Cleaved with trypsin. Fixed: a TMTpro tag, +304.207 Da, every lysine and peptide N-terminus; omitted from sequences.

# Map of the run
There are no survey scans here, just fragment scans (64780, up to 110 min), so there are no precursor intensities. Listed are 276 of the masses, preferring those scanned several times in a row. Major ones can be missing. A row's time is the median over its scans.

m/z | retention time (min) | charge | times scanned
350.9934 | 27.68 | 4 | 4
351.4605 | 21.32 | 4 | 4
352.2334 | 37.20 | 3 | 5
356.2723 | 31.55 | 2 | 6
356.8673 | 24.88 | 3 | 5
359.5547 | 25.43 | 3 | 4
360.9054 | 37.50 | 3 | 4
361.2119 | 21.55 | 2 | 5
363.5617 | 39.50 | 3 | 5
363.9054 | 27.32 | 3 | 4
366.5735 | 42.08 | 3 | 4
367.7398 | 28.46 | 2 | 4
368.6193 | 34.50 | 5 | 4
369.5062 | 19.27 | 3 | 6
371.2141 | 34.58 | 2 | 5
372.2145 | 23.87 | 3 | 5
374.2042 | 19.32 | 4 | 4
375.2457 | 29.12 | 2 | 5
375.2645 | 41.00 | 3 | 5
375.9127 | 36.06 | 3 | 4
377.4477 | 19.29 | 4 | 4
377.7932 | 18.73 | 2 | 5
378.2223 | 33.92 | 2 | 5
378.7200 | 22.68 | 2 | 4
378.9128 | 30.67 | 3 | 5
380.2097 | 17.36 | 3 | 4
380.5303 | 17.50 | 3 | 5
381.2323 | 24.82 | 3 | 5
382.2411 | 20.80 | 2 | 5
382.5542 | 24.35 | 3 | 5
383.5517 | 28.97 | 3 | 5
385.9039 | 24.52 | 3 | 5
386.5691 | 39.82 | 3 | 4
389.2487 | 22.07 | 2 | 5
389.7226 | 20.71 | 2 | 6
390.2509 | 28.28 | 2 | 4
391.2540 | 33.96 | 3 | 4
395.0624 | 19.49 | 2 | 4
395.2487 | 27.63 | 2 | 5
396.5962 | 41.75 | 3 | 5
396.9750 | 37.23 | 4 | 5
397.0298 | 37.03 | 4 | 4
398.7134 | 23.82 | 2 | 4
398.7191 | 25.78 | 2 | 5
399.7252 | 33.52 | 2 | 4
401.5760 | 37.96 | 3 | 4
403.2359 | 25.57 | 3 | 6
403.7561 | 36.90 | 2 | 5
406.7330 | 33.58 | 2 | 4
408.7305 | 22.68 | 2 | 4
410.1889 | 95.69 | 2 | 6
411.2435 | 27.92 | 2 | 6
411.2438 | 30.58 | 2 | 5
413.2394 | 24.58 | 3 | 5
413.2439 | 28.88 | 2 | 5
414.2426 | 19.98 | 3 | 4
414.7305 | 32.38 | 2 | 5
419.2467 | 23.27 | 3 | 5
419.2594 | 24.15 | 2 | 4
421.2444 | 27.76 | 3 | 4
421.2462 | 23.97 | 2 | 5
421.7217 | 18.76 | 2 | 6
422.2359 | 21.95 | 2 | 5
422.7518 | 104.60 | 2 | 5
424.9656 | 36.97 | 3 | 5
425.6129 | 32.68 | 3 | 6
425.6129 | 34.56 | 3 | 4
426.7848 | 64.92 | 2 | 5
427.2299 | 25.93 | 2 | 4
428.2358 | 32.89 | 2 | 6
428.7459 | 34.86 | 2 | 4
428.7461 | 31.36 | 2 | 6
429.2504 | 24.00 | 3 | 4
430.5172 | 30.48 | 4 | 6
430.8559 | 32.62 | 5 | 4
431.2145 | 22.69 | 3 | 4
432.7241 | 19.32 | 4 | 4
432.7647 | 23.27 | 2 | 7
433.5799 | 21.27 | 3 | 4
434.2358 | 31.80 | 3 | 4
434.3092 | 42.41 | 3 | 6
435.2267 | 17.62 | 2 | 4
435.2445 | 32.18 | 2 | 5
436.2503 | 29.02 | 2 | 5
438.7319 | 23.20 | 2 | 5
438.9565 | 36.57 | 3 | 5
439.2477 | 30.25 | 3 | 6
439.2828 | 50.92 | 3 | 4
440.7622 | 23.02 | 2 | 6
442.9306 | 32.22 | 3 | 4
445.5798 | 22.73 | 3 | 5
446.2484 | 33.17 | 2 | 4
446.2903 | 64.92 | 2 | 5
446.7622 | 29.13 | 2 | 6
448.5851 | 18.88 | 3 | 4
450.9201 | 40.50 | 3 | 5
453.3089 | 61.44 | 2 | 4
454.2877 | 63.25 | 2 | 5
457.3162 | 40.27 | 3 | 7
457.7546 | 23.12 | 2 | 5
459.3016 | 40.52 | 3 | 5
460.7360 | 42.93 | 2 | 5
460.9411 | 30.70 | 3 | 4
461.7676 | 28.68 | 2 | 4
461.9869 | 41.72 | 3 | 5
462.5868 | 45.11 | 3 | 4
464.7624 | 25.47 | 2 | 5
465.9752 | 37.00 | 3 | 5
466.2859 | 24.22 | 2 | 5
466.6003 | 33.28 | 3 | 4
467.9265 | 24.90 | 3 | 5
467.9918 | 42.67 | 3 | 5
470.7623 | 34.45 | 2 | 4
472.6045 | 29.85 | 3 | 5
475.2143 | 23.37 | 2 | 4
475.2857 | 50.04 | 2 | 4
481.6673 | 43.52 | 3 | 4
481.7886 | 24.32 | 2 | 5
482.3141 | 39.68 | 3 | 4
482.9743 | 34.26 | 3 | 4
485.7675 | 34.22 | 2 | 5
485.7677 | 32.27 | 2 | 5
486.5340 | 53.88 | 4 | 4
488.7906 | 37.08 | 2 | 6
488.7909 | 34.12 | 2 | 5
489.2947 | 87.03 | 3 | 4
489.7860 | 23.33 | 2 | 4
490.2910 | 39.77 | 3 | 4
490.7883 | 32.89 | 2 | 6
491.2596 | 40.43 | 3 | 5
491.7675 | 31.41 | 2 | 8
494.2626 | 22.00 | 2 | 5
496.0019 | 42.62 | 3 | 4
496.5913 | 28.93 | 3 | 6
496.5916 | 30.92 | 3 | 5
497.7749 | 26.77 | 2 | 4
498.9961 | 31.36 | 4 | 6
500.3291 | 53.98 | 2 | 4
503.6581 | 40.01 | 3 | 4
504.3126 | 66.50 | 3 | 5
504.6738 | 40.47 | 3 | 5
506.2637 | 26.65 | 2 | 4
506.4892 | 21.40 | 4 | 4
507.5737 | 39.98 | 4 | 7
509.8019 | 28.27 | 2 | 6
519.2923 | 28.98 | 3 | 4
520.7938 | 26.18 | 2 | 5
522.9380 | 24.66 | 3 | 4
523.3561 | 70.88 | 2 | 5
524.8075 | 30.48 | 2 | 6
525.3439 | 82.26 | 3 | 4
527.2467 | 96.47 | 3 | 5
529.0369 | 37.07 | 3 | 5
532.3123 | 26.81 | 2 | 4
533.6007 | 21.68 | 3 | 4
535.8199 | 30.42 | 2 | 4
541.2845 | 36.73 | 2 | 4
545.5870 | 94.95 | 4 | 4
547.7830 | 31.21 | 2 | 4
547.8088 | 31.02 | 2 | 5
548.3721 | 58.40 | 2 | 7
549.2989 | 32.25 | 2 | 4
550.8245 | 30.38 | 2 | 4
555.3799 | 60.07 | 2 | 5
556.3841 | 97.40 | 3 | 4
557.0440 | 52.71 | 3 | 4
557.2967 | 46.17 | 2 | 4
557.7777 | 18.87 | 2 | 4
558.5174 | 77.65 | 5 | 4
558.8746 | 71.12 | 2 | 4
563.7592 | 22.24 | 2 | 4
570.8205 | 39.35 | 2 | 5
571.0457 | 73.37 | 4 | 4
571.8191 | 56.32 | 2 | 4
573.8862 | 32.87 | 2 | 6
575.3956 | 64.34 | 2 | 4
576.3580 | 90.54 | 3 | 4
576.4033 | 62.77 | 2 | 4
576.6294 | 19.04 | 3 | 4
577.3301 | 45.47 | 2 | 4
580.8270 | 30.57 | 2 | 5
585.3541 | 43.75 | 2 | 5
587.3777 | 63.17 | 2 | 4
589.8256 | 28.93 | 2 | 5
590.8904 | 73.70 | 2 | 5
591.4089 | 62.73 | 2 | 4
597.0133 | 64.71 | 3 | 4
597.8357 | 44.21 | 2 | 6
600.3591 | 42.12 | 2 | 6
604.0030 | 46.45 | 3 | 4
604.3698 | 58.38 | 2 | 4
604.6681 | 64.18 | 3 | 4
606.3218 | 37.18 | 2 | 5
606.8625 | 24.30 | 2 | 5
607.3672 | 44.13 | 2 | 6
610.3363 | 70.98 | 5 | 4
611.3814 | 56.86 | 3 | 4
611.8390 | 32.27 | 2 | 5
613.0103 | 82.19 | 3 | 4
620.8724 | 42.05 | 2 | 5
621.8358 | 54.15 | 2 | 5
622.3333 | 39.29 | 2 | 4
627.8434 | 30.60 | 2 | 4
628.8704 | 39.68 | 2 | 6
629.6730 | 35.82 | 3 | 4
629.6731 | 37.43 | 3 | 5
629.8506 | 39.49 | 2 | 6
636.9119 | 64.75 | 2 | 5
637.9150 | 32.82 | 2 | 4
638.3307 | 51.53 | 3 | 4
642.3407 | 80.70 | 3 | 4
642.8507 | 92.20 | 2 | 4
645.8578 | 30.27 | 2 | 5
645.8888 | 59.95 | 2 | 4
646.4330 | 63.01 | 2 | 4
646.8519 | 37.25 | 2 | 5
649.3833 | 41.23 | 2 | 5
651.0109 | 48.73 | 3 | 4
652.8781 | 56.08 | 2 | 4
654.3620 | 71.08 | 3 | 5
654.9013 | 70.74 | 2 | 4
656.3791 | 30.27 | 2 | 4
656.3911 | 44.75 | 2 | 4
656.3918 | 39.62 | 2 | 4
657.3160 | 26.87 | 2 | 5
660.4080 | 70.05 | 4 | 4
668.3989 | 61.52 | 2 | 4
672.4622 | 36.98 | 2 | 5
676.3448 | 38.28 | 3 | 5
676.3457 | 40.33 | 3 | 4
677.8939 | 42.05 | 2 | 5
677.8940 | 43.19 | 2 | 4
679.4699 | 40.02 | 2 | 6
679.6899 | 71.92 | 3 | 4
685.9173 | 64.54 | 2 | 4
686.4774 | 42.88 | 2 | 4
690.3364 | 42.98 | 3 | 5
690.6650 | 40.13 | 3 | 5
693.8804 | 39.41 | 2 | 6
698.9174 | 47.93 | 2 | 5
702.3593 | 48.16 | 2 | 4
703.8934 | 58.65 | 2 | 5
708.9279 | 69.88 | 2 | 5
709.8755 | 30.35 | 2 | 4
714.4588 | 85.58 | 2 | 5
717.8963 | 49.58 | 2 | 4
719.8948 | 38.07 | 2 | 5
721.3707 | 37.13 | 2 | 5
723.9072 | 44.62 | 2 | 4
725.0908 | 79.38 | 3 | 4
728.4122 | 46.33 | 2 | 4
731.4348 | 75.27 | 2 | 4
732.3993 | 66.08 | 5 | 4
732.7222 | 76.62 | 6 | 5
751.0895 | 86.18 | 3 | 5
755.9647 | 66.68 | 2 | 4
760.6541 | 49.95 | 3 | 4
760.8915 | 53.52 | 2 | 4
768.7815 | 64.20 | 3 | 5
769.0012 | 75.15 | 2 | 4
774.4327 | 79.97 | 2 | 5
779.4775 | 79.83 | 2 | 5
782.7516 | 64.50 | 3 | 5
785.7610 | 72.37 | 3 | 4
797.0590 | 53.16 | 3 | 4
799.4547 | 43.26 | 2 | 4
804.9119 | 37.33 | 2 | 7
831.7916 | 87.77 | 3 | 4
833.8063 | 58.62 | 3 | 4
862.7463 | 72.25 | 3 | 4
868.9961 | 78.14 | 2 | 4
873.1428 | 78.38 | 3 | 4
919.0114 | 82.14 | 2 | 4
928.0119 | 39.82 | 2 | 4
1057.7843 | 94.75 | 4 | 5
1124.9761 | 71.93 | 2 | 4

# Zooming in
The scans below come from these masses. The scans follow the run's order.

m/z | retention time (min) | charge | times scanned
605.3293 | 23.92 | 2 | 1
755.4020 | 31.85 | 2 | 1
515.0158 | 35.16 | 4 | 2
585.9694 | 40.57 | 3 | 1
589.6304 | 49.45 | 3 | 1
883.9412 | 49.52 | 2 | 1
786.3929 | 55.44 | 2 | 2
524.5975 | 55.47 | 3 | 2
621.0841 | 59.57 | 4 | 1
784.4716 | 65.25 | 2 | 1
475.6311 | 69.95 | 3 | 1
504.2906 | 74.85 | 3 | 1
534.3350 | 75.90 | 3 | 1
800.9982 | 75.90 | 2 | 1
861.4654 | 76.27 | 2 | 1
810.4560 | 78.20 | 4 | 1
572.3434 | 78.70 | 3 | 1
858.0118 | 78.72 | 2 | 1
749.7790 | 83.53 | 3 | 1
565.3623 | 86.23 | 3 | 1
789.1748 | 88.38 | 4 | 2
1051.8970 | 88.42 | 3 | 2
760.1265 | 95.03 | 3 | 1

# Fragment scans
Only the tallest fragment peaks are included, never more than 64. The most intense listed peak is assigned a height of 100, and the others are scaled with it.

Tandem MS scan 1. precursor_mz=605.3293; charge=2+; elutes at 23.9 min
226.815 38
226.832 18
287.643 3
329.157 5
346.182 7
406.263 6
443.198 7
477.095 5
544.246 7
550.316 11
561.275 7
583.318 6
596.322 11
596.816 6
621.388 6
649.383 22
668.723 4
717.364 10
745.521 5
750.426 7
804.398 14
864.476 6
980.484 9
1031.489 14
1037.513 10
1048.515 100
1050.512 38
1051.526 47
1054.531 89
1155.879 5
What each peak is: 649.383 b4 | 804.398 y8 | 596.322 precursor-18^2 | 550.316 b3 | 717.364 y7 | 346.182 y3 | 561.275 y5 | 443.198 y4-17 | 544.246 y5-17 | 750.426 b5 | 596.816 precursor-17^2 | 864.476 b6 | 621.388 a4 | 406.263 b1 | 329.157 y3-17
Top candidate: TSGVTNNGR (prob. 0.99)

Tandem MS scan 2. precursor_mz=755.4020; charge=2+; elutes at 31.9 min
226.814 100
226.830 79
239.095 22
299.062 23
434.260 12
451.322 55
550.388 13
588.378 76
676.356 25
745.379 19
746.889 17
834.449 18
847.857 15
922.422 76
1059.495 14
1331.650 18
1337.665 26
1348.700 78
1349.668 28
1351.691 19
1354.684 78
What each peak is: 588.378 y2 | 922.422 b5 | 451.322 y1 | 676.356 b3 | 834.449 y4 | 746.889 precursor-17^2 | 1059.495 b6
Top candidate: NQEMDHK (prob. 0.80)

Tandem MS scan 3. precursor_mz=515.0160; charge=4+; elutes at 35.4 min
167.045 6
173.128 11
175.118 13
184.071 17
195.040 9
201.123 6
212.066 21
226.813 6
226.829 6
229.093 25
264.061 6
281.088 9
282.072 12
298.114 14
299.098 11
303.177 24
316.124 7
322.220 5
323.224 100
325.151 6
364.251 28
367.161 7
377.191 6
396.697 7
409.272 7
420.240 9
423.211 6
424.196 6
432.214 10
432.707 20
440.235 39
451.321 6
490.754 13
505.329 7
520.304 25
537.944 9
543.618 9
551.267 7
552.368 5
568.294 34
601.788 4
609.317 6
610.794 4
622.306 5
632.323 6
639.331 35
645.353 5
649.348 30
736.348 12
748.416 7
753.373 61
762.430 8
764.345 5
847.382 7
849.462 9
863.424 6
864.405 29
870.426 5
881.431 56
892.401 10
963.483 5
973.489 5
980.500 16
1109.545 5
What each peak is: 753.373 y6 | 881.431 y7 | 440.235 y3 | 639.331 y5 | 568.294 y4 | 864.405 y7-17 | 303.177 y2 | 432.707 y7-17^2 | 980.500 y8 | 175.118 y1 | 490.754 y8^2 | 736.348 y6-17 | 173.128 internal SL-28 | 551.267 y4-17 | 377.191 y6^2 | 201.123 internal SL | 423.211 y3-17 | 1109.545 y9 | 963.483 y8-17 | 622.306 y5-17 | 610.794 y10-17^2
Top candidate: NNSLSQEVQNAQHQR (prob. 0.99)

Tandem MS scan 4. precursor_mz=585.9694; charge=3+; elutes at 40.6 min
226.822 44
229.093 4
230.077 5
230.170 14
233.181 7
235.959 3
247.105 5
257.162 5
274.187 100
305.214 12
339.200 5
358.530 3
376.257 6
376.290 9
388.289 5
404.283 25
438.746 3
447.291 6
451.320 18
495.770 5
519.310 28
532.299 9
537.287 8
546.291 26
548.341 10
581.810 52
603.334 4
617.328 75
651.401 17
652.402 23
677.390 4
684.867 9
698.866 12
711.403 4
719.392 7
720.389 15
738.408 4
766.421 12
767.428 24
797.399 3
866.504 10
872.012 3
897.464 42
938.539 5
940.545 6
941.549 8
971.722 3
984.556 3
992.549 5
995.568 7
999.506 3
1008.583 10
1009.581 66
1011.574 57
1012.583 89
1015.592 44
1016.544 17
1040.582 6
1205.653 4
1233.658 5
What each peak is: 617.328 b9^2 | 581.810 b8^2 | 546.291 b7^2 | 305.214 cleaved tag | 698.866 b10^2 | 537.287 b7-18^2 | 1233.658 b9 | 495.770 b6^2 | 230.077 y3-17 | 339.200 b3^2 | 247.105 y3 | 677.390 b3 | 1205.653 a9 | 229.093 y3-18 | 438.746 b5^2
Top candidate: RTDAQNTAAYIGNG (prob. 0.99)

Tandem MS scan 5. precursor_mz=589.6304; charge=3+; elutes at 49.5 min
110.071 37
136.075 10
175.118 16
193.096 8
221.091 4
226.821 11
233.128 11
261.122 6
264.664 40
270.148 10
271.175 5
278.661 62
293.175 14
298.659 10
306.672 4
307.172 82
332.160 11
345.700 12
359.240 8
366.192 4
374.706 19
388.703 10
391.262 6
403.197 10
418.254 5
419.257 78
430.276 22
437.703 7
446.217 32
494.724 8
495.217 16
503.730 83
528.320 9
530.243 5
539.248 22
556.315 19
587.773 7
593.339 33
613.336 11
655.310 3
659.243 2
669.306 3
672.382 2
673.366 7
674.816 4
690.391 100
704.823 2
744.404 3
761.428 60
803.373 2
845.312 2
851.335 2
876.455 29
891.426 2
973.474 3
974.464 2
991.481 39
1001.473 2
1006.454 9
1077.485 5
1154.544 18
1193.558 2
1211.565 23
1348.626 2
What each peak is: 690.391 y6 | 503.730 b6^2 | 307.172 b3^2 | 419.257 b1 | 278.661 b2^2 | 761.428 y7 | 991.481 y9 | 110.071 imm(H) | 593.339 y5 | 446.217 b5^2 | 876.455 y8 | 1211.565 y11 | 539.248 b7^2 | 430.276 y4 | 556.315 b2 | 1154.544 y10 | 175.118 y1 | 495.217 b6-17^2 | 345.700 y6^2 | 332.160 internal APY | 233.128 internal PY-28 | 613.336 b3 | 403.197 internal APYA | 136.075 imm(Y) | 298.659 b3-17^2 | 388.703 b4^2 | 270.148 b2-17^2 | 528.320 a2 | 1006.454 b6 | 193.096 internal GY-28 | 494.724 b6-18^2 | 359.240 y3 | 673.366 y6-17 | 587.773 b8^2 | 437.703 b5-17^2 | 391.262 a1 | 261.122 internal PY | 271.175 y2-17 | 1077.485 b7 | 530.243 b7-18^2 | 221.091 internal GY | 674.816 y12^2 | 669.306 b9^2 | 744.404 y7-17 | 973.474 y9-18 | 1348.626 y12 | 704.823 b10^2 | 974.464 y9-17 | 891.426 b5 | 1193.558 y11-18
Top candidate: NHGYDDAPYAALR (prob. 0.99)

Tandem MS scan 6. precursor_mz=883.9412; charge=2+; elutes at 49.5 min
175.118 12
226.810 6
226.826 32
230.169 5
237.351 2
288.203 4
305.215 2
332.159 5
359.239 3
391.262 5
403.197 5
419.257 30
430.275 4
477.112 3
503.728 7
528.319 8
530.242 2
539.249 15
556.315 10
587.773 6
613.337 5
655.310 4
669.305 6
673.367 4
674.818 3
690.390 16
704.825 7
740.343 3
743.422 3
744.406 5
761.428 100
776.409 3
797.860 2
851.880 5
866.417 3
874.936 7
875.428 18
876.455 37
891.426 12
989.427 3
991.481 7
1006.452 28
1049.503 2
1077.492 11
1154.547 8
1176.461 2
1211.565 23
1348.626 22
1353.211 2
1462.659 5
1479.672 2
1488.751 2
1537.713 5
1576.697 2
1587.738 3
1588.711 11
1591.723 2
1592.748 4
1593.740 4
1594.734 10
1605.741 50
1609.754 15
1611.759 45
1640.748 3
Same neutral mass as scan 5, in a different charge state and at about the same time. Shared peaks include scan 5's y6, y7, y8, y9, y10, y11, y12 and y12^2.
What each peak is: 761.428 y7 | 876.455 y8 | 419.257 b1 | 1006.452 b6 | 1211.565 y11 | 1348.626 y12 | 875.428 precursor-17^2 | 690.390 y6 | 539.249 b7^2 | 175.118 y1 | 891.426 b5 | 1077.492 b7 | 556.315 b2 | 1154.547 y10 | 528.319 a2 | 704.825 b10^2 | 874.936 precursor-18^2 | 991.481 y9 | 503.728 b6^2 | 669.305 b9^2 | 587.773 b8^2 | 1462.659 b11-17 | 391.262 a1 | 744.406 y7-17 | 403.197 internal APYA | 332.159 internal APY | 613.337 b3 | 1593.740 b12 iso1 | 673.367 y6-17 | 288.203 y2 | 1592.748 b12 | 430.275 y4 | 989.427 b6-17 | 740.343 b11^2 | 359.239 y3 | 674.818 y12^2 | 530.242 b7-18^2 | 305.215 cleaved tag | 1479.672 b11
Top candidate: NHGYDDAPYAALR (prob. 0.99)

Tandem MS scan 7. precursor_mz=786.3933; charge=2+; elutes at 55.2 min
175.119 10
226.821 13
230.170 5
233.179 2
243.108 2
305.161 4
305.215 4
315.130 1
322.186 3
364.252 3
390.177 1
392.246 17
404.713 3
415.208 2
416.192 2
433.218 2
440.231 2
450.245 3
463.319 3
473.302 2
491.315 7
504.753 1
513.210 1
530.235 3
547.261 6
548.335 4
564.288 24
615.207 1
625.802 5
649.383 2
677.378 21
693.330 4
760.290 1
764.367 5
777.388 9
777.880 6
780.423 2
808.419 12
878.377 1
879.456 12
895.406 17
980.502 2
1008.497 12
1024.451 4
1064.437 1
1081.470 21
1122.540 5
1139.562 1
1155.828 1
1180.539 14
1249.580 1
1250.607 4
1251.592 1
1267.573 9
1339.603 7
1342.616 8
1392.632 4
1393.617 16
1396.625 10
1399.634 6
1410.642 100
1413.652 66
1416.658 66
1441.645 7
What each peak is: 564.288 y4 | 1081.470 y9 | 677.378 b4 | 895.406 y7 | 392.246 b1 | 1180.539 y10 | 1008.497 b7 | 808.419 b5 | 879.456 b6 | 175.119 y1 | 777.388 precursor-18^2 | 491.315 b2 | 547.261 y4-17 | 777.880 precursor-17^2 | 764.367 y6 | 1122.540 b8 | 305.215 cleaved tag | 693.330 y5 | 1250.607 b9 | 305.161 y2-17 | 548.335 b3 | 1024.451 y8 | 322.186 y2 | 463.319 a2 | 450.245 y3 | 364.252 a1 | 649.383 a4 | 980.502 a7 | 780.423 a5 | 433.218 y3-17 | 473.302 b2-18 | 878.377 y7-17 | 1064.437 y9-17 | 315.130 internal AEN | 390.177 internal NQF
Top candidate: SVGEMAENQFR (prob. 0.99)

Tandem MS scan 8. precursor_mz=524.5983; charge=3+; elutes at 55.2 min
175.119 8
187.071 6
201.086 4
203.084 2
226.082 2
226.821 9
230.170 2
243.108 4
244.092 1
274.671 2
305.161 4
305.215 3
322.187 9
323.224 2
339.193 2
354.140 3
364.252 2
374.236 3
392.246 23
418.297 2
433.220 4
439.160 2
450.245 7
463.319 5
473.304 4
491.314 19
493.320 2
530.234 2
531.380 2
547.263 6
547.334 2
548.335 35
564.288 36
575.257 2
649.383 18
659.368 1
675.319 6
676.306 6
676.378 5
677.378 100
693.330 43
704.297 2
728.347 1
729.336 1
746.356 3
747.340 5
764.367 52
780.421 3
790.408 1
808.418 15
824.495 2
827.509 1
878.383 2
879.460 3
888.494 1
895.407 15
The same neutral mass as scan 7, in a different charge state and at about the same time. The peaks in common include scan 7's b6, y1, y2, y3, y4, y5, y6 and y7.
What each peak is: 677.378 b4 | 764.367 y6 | 693.330 y5 | 564.288 y4 | 548.335 b3 | 392.246 b1 | 491.314 b2 | 649.383 a4 | 895.407 y7 | 808.418 b5 | 322.187 y2 | 175.119 y1 | 450.245 y3 | 547.263 y4-17 | 187.071 internal GE | 675.319 y5-18 | 676.306 y5-17 | 747.340 y6-17 | 463.319 a2 | 305.161 y2-17 | 243.108 internal NQ | 201.086 internal AE | 473.304 b2-18 | 433.220 y3-17 | 746.356 y6-18 | 305.215 cleaved tag | 780.421 a5 | 879.460 b6 | 226.082 internal EN-18 | 364.252 a1 | 203.084 internal MA | 878.383 y7-17 | 659.368 b4-18 | 244.092 internal EN | 790.408 b5-18
Top candidate: SVGEMAENQFR (prob. 0.99)

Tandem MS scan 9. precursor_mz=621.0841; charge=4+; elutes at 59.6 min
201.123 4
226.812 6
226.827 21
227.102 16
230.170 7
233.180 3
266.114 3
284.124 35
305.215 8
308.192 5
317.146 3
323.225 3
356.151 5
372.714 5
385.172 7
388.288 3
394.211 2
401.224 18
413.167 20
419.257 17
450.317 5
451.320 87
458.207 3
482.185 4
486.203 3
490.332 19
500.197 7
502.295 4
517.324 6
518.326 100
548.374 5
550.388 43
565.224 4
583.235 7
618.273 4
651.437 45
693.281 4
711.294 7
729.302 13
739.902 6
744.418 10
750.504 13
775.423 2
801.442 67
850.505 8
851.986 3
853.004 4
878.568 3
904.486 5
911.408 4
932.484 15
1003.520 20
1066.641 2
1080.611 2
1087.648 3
What each peak is: 518.326 b3 | 451.320 y1 | 801.442 b6 | 651.437 y3 | 550.388 y2 | 284.124 internal PEG | 413.167 internal PEGE | 1003.520 b8 | 490.332 a3 | 419.257 b2 | 227.102 internal PE | 932.484 b7 | 750.504 y4 | 744.418 b5 | 305.215 cleaved tag | 500.197 internal PEGES | 739.902 y11^2 | 904.486 a7 | 201.123 internal VT | 486.203 internal PEGMA | 878.568 y5 | 317.146 internal STQ | 266.114 internal PEG-18 | 1066.641 y7 | 775.423 y12^2
Top candidate: GGVPEGMAPEGESTQVTVK (prob. 0.99)

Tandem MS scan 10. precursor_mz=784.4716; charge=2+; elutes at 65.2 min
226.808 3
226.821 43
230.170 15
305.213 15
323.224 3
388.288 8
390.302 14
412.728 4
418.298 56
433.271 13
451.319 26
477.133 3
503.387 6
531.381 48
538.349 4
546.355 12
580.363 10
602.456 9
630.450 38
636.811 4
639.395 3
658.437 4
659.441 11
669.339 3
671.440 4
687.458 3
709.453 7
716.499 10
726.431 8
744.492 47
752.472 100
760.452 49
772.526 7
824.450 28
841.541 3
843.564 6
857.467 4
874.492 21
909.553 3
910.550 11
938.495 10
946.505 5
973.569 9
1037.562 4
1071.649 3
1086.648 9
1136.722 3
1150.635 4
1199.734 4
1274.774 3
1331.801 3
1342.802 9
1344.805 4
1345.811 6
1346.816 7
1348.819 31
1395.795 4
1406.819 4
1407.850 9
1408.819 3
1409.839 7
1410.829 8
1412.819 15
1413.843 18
What each peak is: 752.472 precursor-64^2 | 418.298 b1 | 760.452 y4-64 | 531.381 b2 | 744.492 b4 | 630.450 b3 | 824.450 y4 | 451.319 y1 | 874.492 y5-64 | 305.213 cleaved tag | 390.302 a1 | 938.495 y5 | 580.363 y2 | 716.499 a4 | 1086.648 y7-64 | 602.456 a3 | 503.387 a2 | 1037.562 y6 | 412.728 y4^2 | 1150.635 y7 | 841.541 b5
Top candidate: LLVNPM[Oxidation]EK (prob. 0.99)
Apparently also in the isolation window: QLILASTSK, charge 2, m/z 785.00; its peaks: 538.349 y2 | 546.355 b2 | 639.395 y3 | 659.441 b3 | 726.431 y4 | 772.526 b4 | 843.564 b5 | 910.550 y6 | 1136.722 y8

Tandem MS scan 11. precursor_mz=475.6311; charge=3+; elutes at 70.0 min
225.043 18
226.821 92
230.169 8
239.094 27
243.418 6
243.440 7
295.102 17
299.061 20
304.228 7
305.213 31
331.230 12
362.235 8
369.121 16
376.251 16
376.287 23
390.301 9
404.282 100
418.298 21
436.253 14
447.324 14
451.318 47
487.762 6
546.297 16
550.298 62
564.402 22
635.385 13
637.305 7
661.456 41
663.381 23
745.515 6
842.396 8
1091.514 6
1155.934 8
What each peak is: 550.298 b2 | 451.318 y1 | 661.456 y3 | 305.213 cleaved tag | 663.381 b3 | 564.402 y2 | 436.253 b1 | 635.385 a3 | 331.230 y3^2
Top candidate: MNLTPLK (prob. 0.98)

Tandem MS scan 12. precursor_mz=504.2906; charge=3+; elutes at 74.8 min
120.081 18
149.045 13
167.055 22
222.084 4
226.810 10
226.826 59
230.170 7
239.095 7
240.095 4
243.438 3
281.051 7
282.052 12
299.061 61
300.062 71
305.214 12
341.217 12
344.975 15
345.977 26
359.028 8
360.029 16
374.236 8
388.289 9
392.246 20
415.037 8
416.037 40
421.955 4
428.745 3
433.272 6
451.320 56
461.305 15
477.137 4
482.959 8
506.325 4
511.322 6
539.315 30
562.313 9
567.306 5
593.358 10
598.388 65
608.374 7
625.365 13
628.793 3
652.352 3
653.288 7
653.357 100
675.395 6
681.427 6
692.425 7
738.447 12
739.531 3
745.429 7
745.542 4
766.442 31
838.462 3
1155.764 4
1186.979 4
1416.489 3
What each peak is: 653.357 b3 | 598.388 y2 | 451.320 y1 | 766.442 b4 | 539.315 b2 | 392.246 b1 | 120.081 imm(F) | 625.365 a3 | 305.214 cleaved tag | 738.447 a4 | 482.959 precursor-64^3 | 745.429 y3 | 681.427 y3-64 | 511.322 a2
Top candidate: SFNLM[Oxidation]FK (prob. 0.99)

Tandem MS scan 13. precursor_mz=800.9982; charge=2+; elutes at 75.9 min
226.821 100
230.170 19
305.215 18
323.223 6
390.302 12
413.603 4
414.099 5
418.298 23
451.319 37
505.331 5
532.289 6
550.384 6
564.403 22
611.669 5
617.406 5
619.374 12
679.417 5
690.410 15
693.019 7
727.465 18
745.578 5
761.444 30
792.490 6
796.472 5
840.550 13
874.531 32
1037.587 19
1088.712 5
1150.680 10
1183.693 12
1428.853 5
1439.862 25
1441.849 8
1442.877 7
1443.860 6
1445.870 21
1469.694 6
What each peak is: 451.319 y1 | 874.531 b6 | 761.444 b5 | 418.298 b1 | 564.403 y2 | 1037.587 b7 | 727.465 y3 | 305.215 cleaved tag | 690.410 b4 | 840.550 y4 | 390.302 a1 | 1183.693 y8 | 619.374 b3 | 1150.680 b8 | 792.490 precursor-17^2 | 505.331 b2
Top candidate: LSNAALYLK (prob. 0.99)

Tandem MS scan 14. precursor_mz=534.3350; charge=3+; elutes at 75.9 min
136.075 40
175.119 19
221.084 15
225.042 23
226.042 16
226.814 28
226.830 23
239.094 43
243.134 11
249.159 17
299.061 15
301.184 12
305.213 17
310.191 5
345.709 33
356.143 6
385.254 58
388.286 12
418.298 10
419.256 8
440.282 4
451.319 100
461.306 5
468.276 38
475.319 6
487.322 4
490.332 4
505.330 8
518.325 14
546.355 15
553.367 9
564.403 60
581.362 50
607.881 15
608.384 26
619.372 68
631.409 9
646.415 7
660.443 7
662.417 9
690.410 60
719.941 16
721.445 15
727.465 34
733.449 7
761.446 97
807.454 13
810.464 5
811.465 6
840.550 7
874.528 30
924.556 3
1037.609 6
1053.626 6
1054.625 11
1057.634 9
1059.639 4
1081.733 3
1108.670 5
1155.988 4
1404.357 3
The same neutral mass as scan 13, in a different charge state and at about the same time. Shared peaks include scan 13's b3, b4, b5, b6, y1, y2, y3 and y4.
What each peak is: 451.319 y1 | 761.446 b5 | 619.372 b3 | 690.410 b4 | 564.403 y2 | 136.075 imm(Y) | 727.465 y3 | 874.528 b6 | 305.213 cleaved tag | 418.298 b1 | 662.417 a4 | 505.330 b2 | 733.449 a5 | 840.550 y4 | 487.322 b2-18
Top candidate: LSNAALYLK (prob. 0.99)

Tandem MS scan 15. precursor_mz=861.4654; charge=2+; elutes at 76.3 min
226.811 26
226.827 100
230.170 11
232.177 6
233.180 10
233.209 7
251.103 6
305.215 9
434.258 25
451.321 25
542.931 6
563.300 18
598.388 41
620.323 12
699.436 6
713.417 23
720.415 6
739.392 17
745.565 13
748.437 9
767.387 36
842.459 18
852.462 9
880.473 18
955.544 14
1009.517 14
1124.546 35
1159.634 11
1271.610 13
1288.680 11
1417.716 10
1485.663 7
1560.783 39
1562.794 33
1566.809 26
What each peak is: 598.388 y2 | 767.387 b4 | 1124.546 b7 | 434.258 b1 | 451.321 y1 | 713.417 y3 | 880.473 b5 | 842.459 y4 | 563.300 b2 | 739.392 a4 | 1009.517 b6 | 955.544 y5 | 1271.610 b8 | 620.323 b3 | 1288.680 y8 | 1159.634 y7 | 852.462 precursor-18^2 | 305.215 cleaved tag
Top candidate: EEGFIEDFK (prob. 0.99)

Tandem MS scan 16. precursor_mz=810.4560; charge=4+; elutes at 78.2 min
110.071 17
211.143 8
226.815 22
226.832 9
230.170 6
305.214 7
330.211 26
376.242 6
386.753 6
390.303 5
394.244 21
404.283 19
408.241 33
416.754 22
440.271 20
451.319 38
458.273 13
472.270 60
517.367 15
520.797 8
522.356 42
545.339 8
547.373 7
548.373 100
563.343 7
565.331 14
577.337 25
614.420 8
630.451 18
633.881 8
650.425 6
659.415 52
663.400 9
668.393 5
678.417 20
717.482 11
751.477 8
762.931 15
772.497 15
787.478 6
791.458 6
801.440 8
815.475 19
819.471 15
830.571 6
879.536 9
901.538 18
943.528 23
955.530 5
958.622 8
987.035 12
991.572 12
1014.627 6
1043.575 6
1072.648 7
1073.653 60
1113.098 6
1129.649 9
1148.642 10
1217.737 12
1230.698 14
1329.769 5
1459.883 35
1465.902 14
What each peak is: 472.270 b5^2 | 659.415 y3 | 522.356 y2 | 451.319 y1 | 408.241 b4^2 | 330.211 y3^2 | 577.337 b7^2 | 943.528 b5 | 678.417 b3 | 815.475 b4 | 901.538 y5 | 110.071 imm(H) | 772.497 y4 | 762.931 b12^2 | 819.471 b13^2 | 1230.698 y8 | 565.331 b2 | 987.035 y17^2 | 1148.642 y20^2 | 879.536 b5-64 | 1129.649 y7 | 614.420 b3-64 | 633.881 b8^2 | 751.477 b4-64 | 211.143 internal PL | 801.440 y12^2 | 520.797 b6^2 | 305.214 cleaved tag | 1043.575 y18^2 | 1113.098 b19^2 | 650.425 a3 | 1014.627 y6 | 386.753 y4^2 | 787.478 a4 | 1329.769 y9 | 668.393 b9-18^2 | 390.303 a1 | 955.530 b16^2
Top candidate: IM[Oxidation]IHQPLLSGGGLSGQVTDIEIHAK (prob. 0.99)
Apparently also in the isolation window: VLLSLQDPK, charge 2, m/z 811.01; its peaks: 517.367 b2 | 548.373 y2 | 630.451 b3 | 663.400 y3 | 717.482 b4 | 791.458 y4 | 830.571 b5 | 958.622 b6 | 991.572 y6 | 1073.653 b7 | 1217.737 y8

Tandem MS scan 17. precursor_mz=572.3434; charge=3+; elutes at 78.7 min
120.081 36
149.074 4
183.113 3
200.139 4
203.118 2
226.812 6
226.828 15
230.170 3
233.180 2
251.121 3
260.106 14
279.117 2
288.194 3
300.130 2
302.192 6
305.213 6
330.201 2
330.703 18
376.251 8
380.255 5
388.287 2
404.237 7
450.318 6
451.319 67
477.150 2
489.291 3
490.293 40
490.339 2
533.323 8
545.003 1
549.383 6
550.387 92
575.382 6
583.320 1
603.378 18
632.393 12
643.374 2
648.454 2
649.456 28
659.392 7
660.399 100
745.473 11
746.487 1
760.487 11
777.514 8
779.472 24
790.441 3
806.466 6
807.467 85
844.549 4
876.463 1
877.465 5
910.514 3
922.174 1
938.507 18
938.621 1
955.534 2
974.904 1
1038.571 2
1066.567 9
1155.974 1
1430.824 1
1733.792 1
What each peak is: 660.399 b4 | 550.387 y2 | 807.467 b5 | 451.319 y1 | 490.293 b2 | 120.081 imm(F) | 649.456 y3 | 779.472 a5 | 938.507 b6 | 603.378 b3 | 260.106 internal MQ | 760.487 y4-17 | 1066.567 b7 | 376.251 b1 | 777.514 y4 | 575.382 a3 | 305.213 cleaved tag | 790.441 b5-17 | 251.121 internal FM-28 | 910.514 a6 | 279.117 internal FM | 643.374 b4-17 | 1038.571 a7
Top candidate: ANIGFMQVVK (prob. 0.99)

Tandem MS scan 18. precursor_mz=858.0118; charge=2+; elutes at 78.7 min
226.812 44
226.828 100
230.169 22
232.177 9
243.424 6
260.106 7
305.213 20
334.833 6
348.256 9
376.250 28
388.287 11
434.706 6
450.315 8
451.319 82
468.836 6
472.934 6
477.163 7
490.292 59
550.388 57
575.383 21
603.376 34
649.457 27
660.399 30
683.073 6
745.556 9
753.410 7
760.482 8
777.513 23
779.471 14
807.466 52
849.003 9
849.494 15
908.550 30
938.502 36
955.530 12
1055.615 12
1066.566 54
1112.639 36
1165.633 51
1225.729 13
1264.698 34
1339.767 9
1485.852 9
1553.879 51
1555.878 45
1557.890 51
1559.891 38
The same neutral mass as scan 17, at another charge and at about the same time. Shared peaks include that scan's b4, b5, b6, b7, y1, y2, y3 and y4.
What each peak is: 451.319 y1 | 490.292 b2 | 550.388 y2 | 1066.566 b7 | 807.466 b5 | 1165.633 b8 | 938.502 b6 | 1112.639 y7 | 1264.698 b9 | 603.376 b3 | 660.399 b4 | 908.550 y5 | 376.250 b1 | 649.457 y3 | 777.513 y4 | 575.383 a3 | 305.213 cleaved tag | 849.494 precursor-17^2 | 779.471 a5 | 1225.729 y8 | 1055.615 y6 | 1339.767 y9 | 849.003 precursor-18^2 | 348.256 a1 | 760.482 y4-17 | 260.106 internal MQ
Top candidate: ANIGFMQVVK (prob. 0.99)

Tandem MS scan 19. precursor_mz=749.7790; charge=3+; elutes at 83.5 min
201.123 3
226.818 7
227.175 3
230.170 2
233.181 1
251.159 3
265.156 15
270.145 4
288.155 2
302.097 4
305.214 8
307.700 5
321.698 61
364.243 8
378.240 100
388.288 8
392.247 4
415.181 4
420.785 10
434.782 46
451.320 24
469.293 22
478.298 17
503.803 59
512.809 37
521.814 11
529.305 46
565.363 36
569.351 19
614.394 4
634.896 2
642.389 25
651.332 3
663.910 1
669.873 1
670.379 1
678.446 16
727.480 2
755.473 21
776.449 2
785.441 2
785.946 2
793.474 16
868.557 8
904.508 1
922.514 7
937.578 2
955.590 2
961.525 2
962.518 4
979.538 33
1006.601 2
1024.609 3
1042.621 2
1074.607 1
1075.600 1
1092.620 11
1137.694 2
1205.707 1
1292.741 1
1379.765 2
What each peak is: 378.240 b4^2 | 321.698 b3^2 | 434.782 b5^2 | 529.305 b2 | 512.809 b7-18^2 | 565.363 y2 | 979.538 y6 | 642.389 b3 | 451.320 y1 | 469.293 b6-18^2 | 755.473 b4 | 569.351 b8-18^2 | 478.298 b6^2 | 793.474 y4 | 678.446 y3 | 265.156 b2^2 | 1092.620 y7 | 521.814 b7^2 | 868.557 b5 | 305.214 cleaved tag | 922.514 y5 | 614.394 a3 | 962.518 y6-17 | 270.145 internal ISS-18 | 302.097 internal GED | 392.247 b1 | 415.181 internal LGED | 201.123 internal IS | 1024.609 b7-18 | 227.175 internal IL | 1137.694 b8-18 | 961.525 y6-18 | 634.896 b9^2 | 785.946 b12^2 iso1 | 288.155 internal ISS | 1379.765 y10 | 1042.621 b7 | 955.590 b6 | 776.449 y4-17 | 727.480 a4 | 937.578 b6-18 | 785.441 b12^2 | 1075.600 y7-17 | 904.508 y5-18 | 1292.741 y9 | 1205.707 y8 | 1074.607 y7-18
Top candidate: SHILISSLLGEDLNK (prob. 0.99)

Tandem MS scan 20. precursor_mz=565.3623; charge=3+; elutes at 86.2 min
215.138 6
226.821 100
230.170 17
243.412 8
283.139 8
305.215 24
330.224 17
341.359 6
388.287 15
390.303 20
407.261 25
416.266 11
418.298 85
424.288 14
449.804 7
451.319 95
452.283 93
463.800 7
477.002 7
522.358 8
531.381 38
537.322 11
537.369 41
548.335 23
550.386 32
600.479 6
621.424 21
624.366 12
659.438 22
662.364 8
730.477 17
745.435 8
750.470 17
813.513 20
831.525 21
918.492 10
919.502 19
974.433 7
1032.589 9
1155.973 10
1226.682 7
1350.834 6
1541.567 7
What each peak is: 451.319 y1 | 418.298 b1 | 531.381 b2 | 550.386 y2 | 305.215 cleaved tag | 659.438 b3 | 621.424 y3 | 831.525 b5 | 813.513 b5-18 | 390.303 a1 | 750.470 y4 | 730.477 b4 | 215.138 internal TL
Top candidate: IIQATLEAVK (prob. 0.99)

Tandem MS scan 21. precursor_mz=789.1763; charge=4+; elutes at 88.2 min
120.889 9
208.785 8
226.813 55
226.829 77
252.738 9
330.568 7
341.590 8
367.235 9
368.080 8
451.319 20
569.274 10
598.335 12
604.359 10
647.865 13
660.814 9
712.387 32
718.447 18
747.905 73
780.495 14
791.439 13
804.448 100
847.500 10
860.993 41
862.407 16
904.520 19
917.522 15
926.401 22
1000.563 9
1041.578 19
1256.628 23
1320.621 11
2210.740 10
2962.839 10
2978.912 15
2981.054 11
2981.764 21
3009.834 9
What each peak is: 804.448 b12^2 | 747.905 b11^2 | 860.993 b13^2 | 712.387 b10^2 | 1256.628 y12-64 | 926.401 y8 | 1041.578 b6 | 904.520 b5 | 862.407 y8-64 | 917.522 b14^2 | 791.439 b4 | 647.865 b9^2 | 598.335 b8^2 | 1320.621 y12 | 660.814 y12^2 | 1000.563 b16-18^2
Top candidate: VQQMIHPGVEALLLPSPISVEM[Oxidation]SAMR (prob. 0.55) or VQQMIHPGVEALLLPSPISVEMSAM[Oxidation]R (prob. 0.35)
Too few site-determining ions to place the modification firmly.

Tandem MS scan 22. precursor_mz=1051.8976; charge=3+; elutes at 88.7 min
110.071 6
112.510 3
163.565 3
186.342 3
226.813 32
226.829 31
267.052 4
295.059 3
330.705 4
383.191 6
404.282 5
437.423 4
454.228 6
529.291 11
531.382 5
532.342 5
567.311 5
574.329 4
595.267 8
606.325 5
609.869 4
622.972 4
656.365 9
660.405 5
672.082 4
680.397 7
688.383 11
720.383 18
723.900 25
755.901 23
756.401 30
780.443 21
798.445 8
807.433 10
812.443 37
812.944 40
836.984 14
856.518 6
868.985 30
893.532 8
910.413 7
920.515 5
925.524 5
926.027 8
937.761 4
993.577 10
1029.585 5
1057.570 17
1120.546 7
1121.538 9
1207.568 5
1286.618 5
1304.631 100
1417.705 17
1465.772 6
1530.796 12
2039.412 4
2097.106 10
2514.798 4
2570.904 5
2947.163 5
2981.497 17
What each peak is: 1304.631 y12 | 812.944 b12^2 iso1 | 812.443 b12^2 | 868.985 b13^2 | 756.401 b11^2 iso1 | 755.901 b11^2 | 720.383 b10^2 | 1417.705 y13 | 1057.570 b6 | 1530.796 y14 | 529.291 b6^2 | 993.577 b6-64 | 807.433 b4 | 2097.106 y20 | 926.027 b14^2 iso1 | 595.267 y5 | 1120.546 y10 | 910.413 y8 | 856.518 b5-64 | 383.191 internal PGVE | 454.228 internal PGVEA | 110.071 imm(H) | 920.515 b5 | 404.282 b1 | 567.311 internal PGVEAL | 532.342 b2 | 606.325 b8^2 | 925.524 b14^2 | 1029.585 a6 | 1286.618 y12-18 | 1207.568 y11
Top candidate: VQQM[Oxidation]IHPGVEALLLPSPISVEMSAMR (prob. 0.99)

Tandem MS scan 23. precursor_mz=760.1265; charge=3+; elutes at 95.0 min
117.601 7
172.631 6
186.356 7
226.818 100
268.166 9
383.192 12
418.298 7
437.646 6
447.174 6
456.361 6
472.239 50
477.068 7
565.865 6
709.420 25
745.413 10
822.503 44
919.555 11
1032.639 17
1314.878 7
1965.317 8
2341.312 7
What each peak is: nothing assigned
Top candidate: no confident match

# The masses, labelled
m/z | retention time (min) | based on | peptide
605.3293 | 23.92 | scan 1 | TSGVTNNGR
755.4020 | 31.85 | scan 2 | NQEMDHK (uncertain)
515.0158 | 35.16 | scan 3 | NNSLSQEVQNAQHQR
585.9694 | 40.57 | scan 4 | RTDAQNTAAYIGNG
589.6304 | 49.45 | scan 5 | NHGYDDAPYAALR
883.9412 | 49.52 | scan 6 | NHGYDDAPYAALR
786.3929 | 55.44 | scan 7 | SVGEMAENQFR
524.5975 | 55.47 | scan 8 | SVGEMAENQFR
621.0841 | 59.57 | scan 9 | GGVPEGMAPEGESTQVTVK
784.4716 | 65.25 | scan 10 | LLVNPM[Oxidation]EK
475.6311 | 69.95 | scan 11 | MNLTPLK
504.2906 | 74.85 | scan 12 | SFNLM[Oxidation]FK
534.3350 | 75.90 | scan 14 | LSNAALYLK
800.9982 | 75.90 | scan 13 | LSNAALYLK
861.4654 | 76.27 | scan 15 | EEGFIEDFK
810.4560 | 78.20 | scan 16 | IM[Oxidation]IHQPLLSGGGLSGQVTDIEIHAK
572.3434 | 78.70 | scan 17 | ANIGFMQVVK
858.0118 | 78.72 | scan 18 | ANIGFMQVVK
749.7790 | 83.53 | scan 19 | SHILISSLLGEDLNK
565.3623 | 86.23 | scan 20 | IIQATLEAVK
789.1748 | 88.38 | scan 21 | VQQMIHPGVEALLLPSPISVEM[Oxidation]SAMR (site uncertain)
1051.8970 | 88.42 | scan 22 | VQQM[Oxidation]IHPGVEALLLPSPISVEMSAMR
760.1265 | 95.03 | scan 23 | no label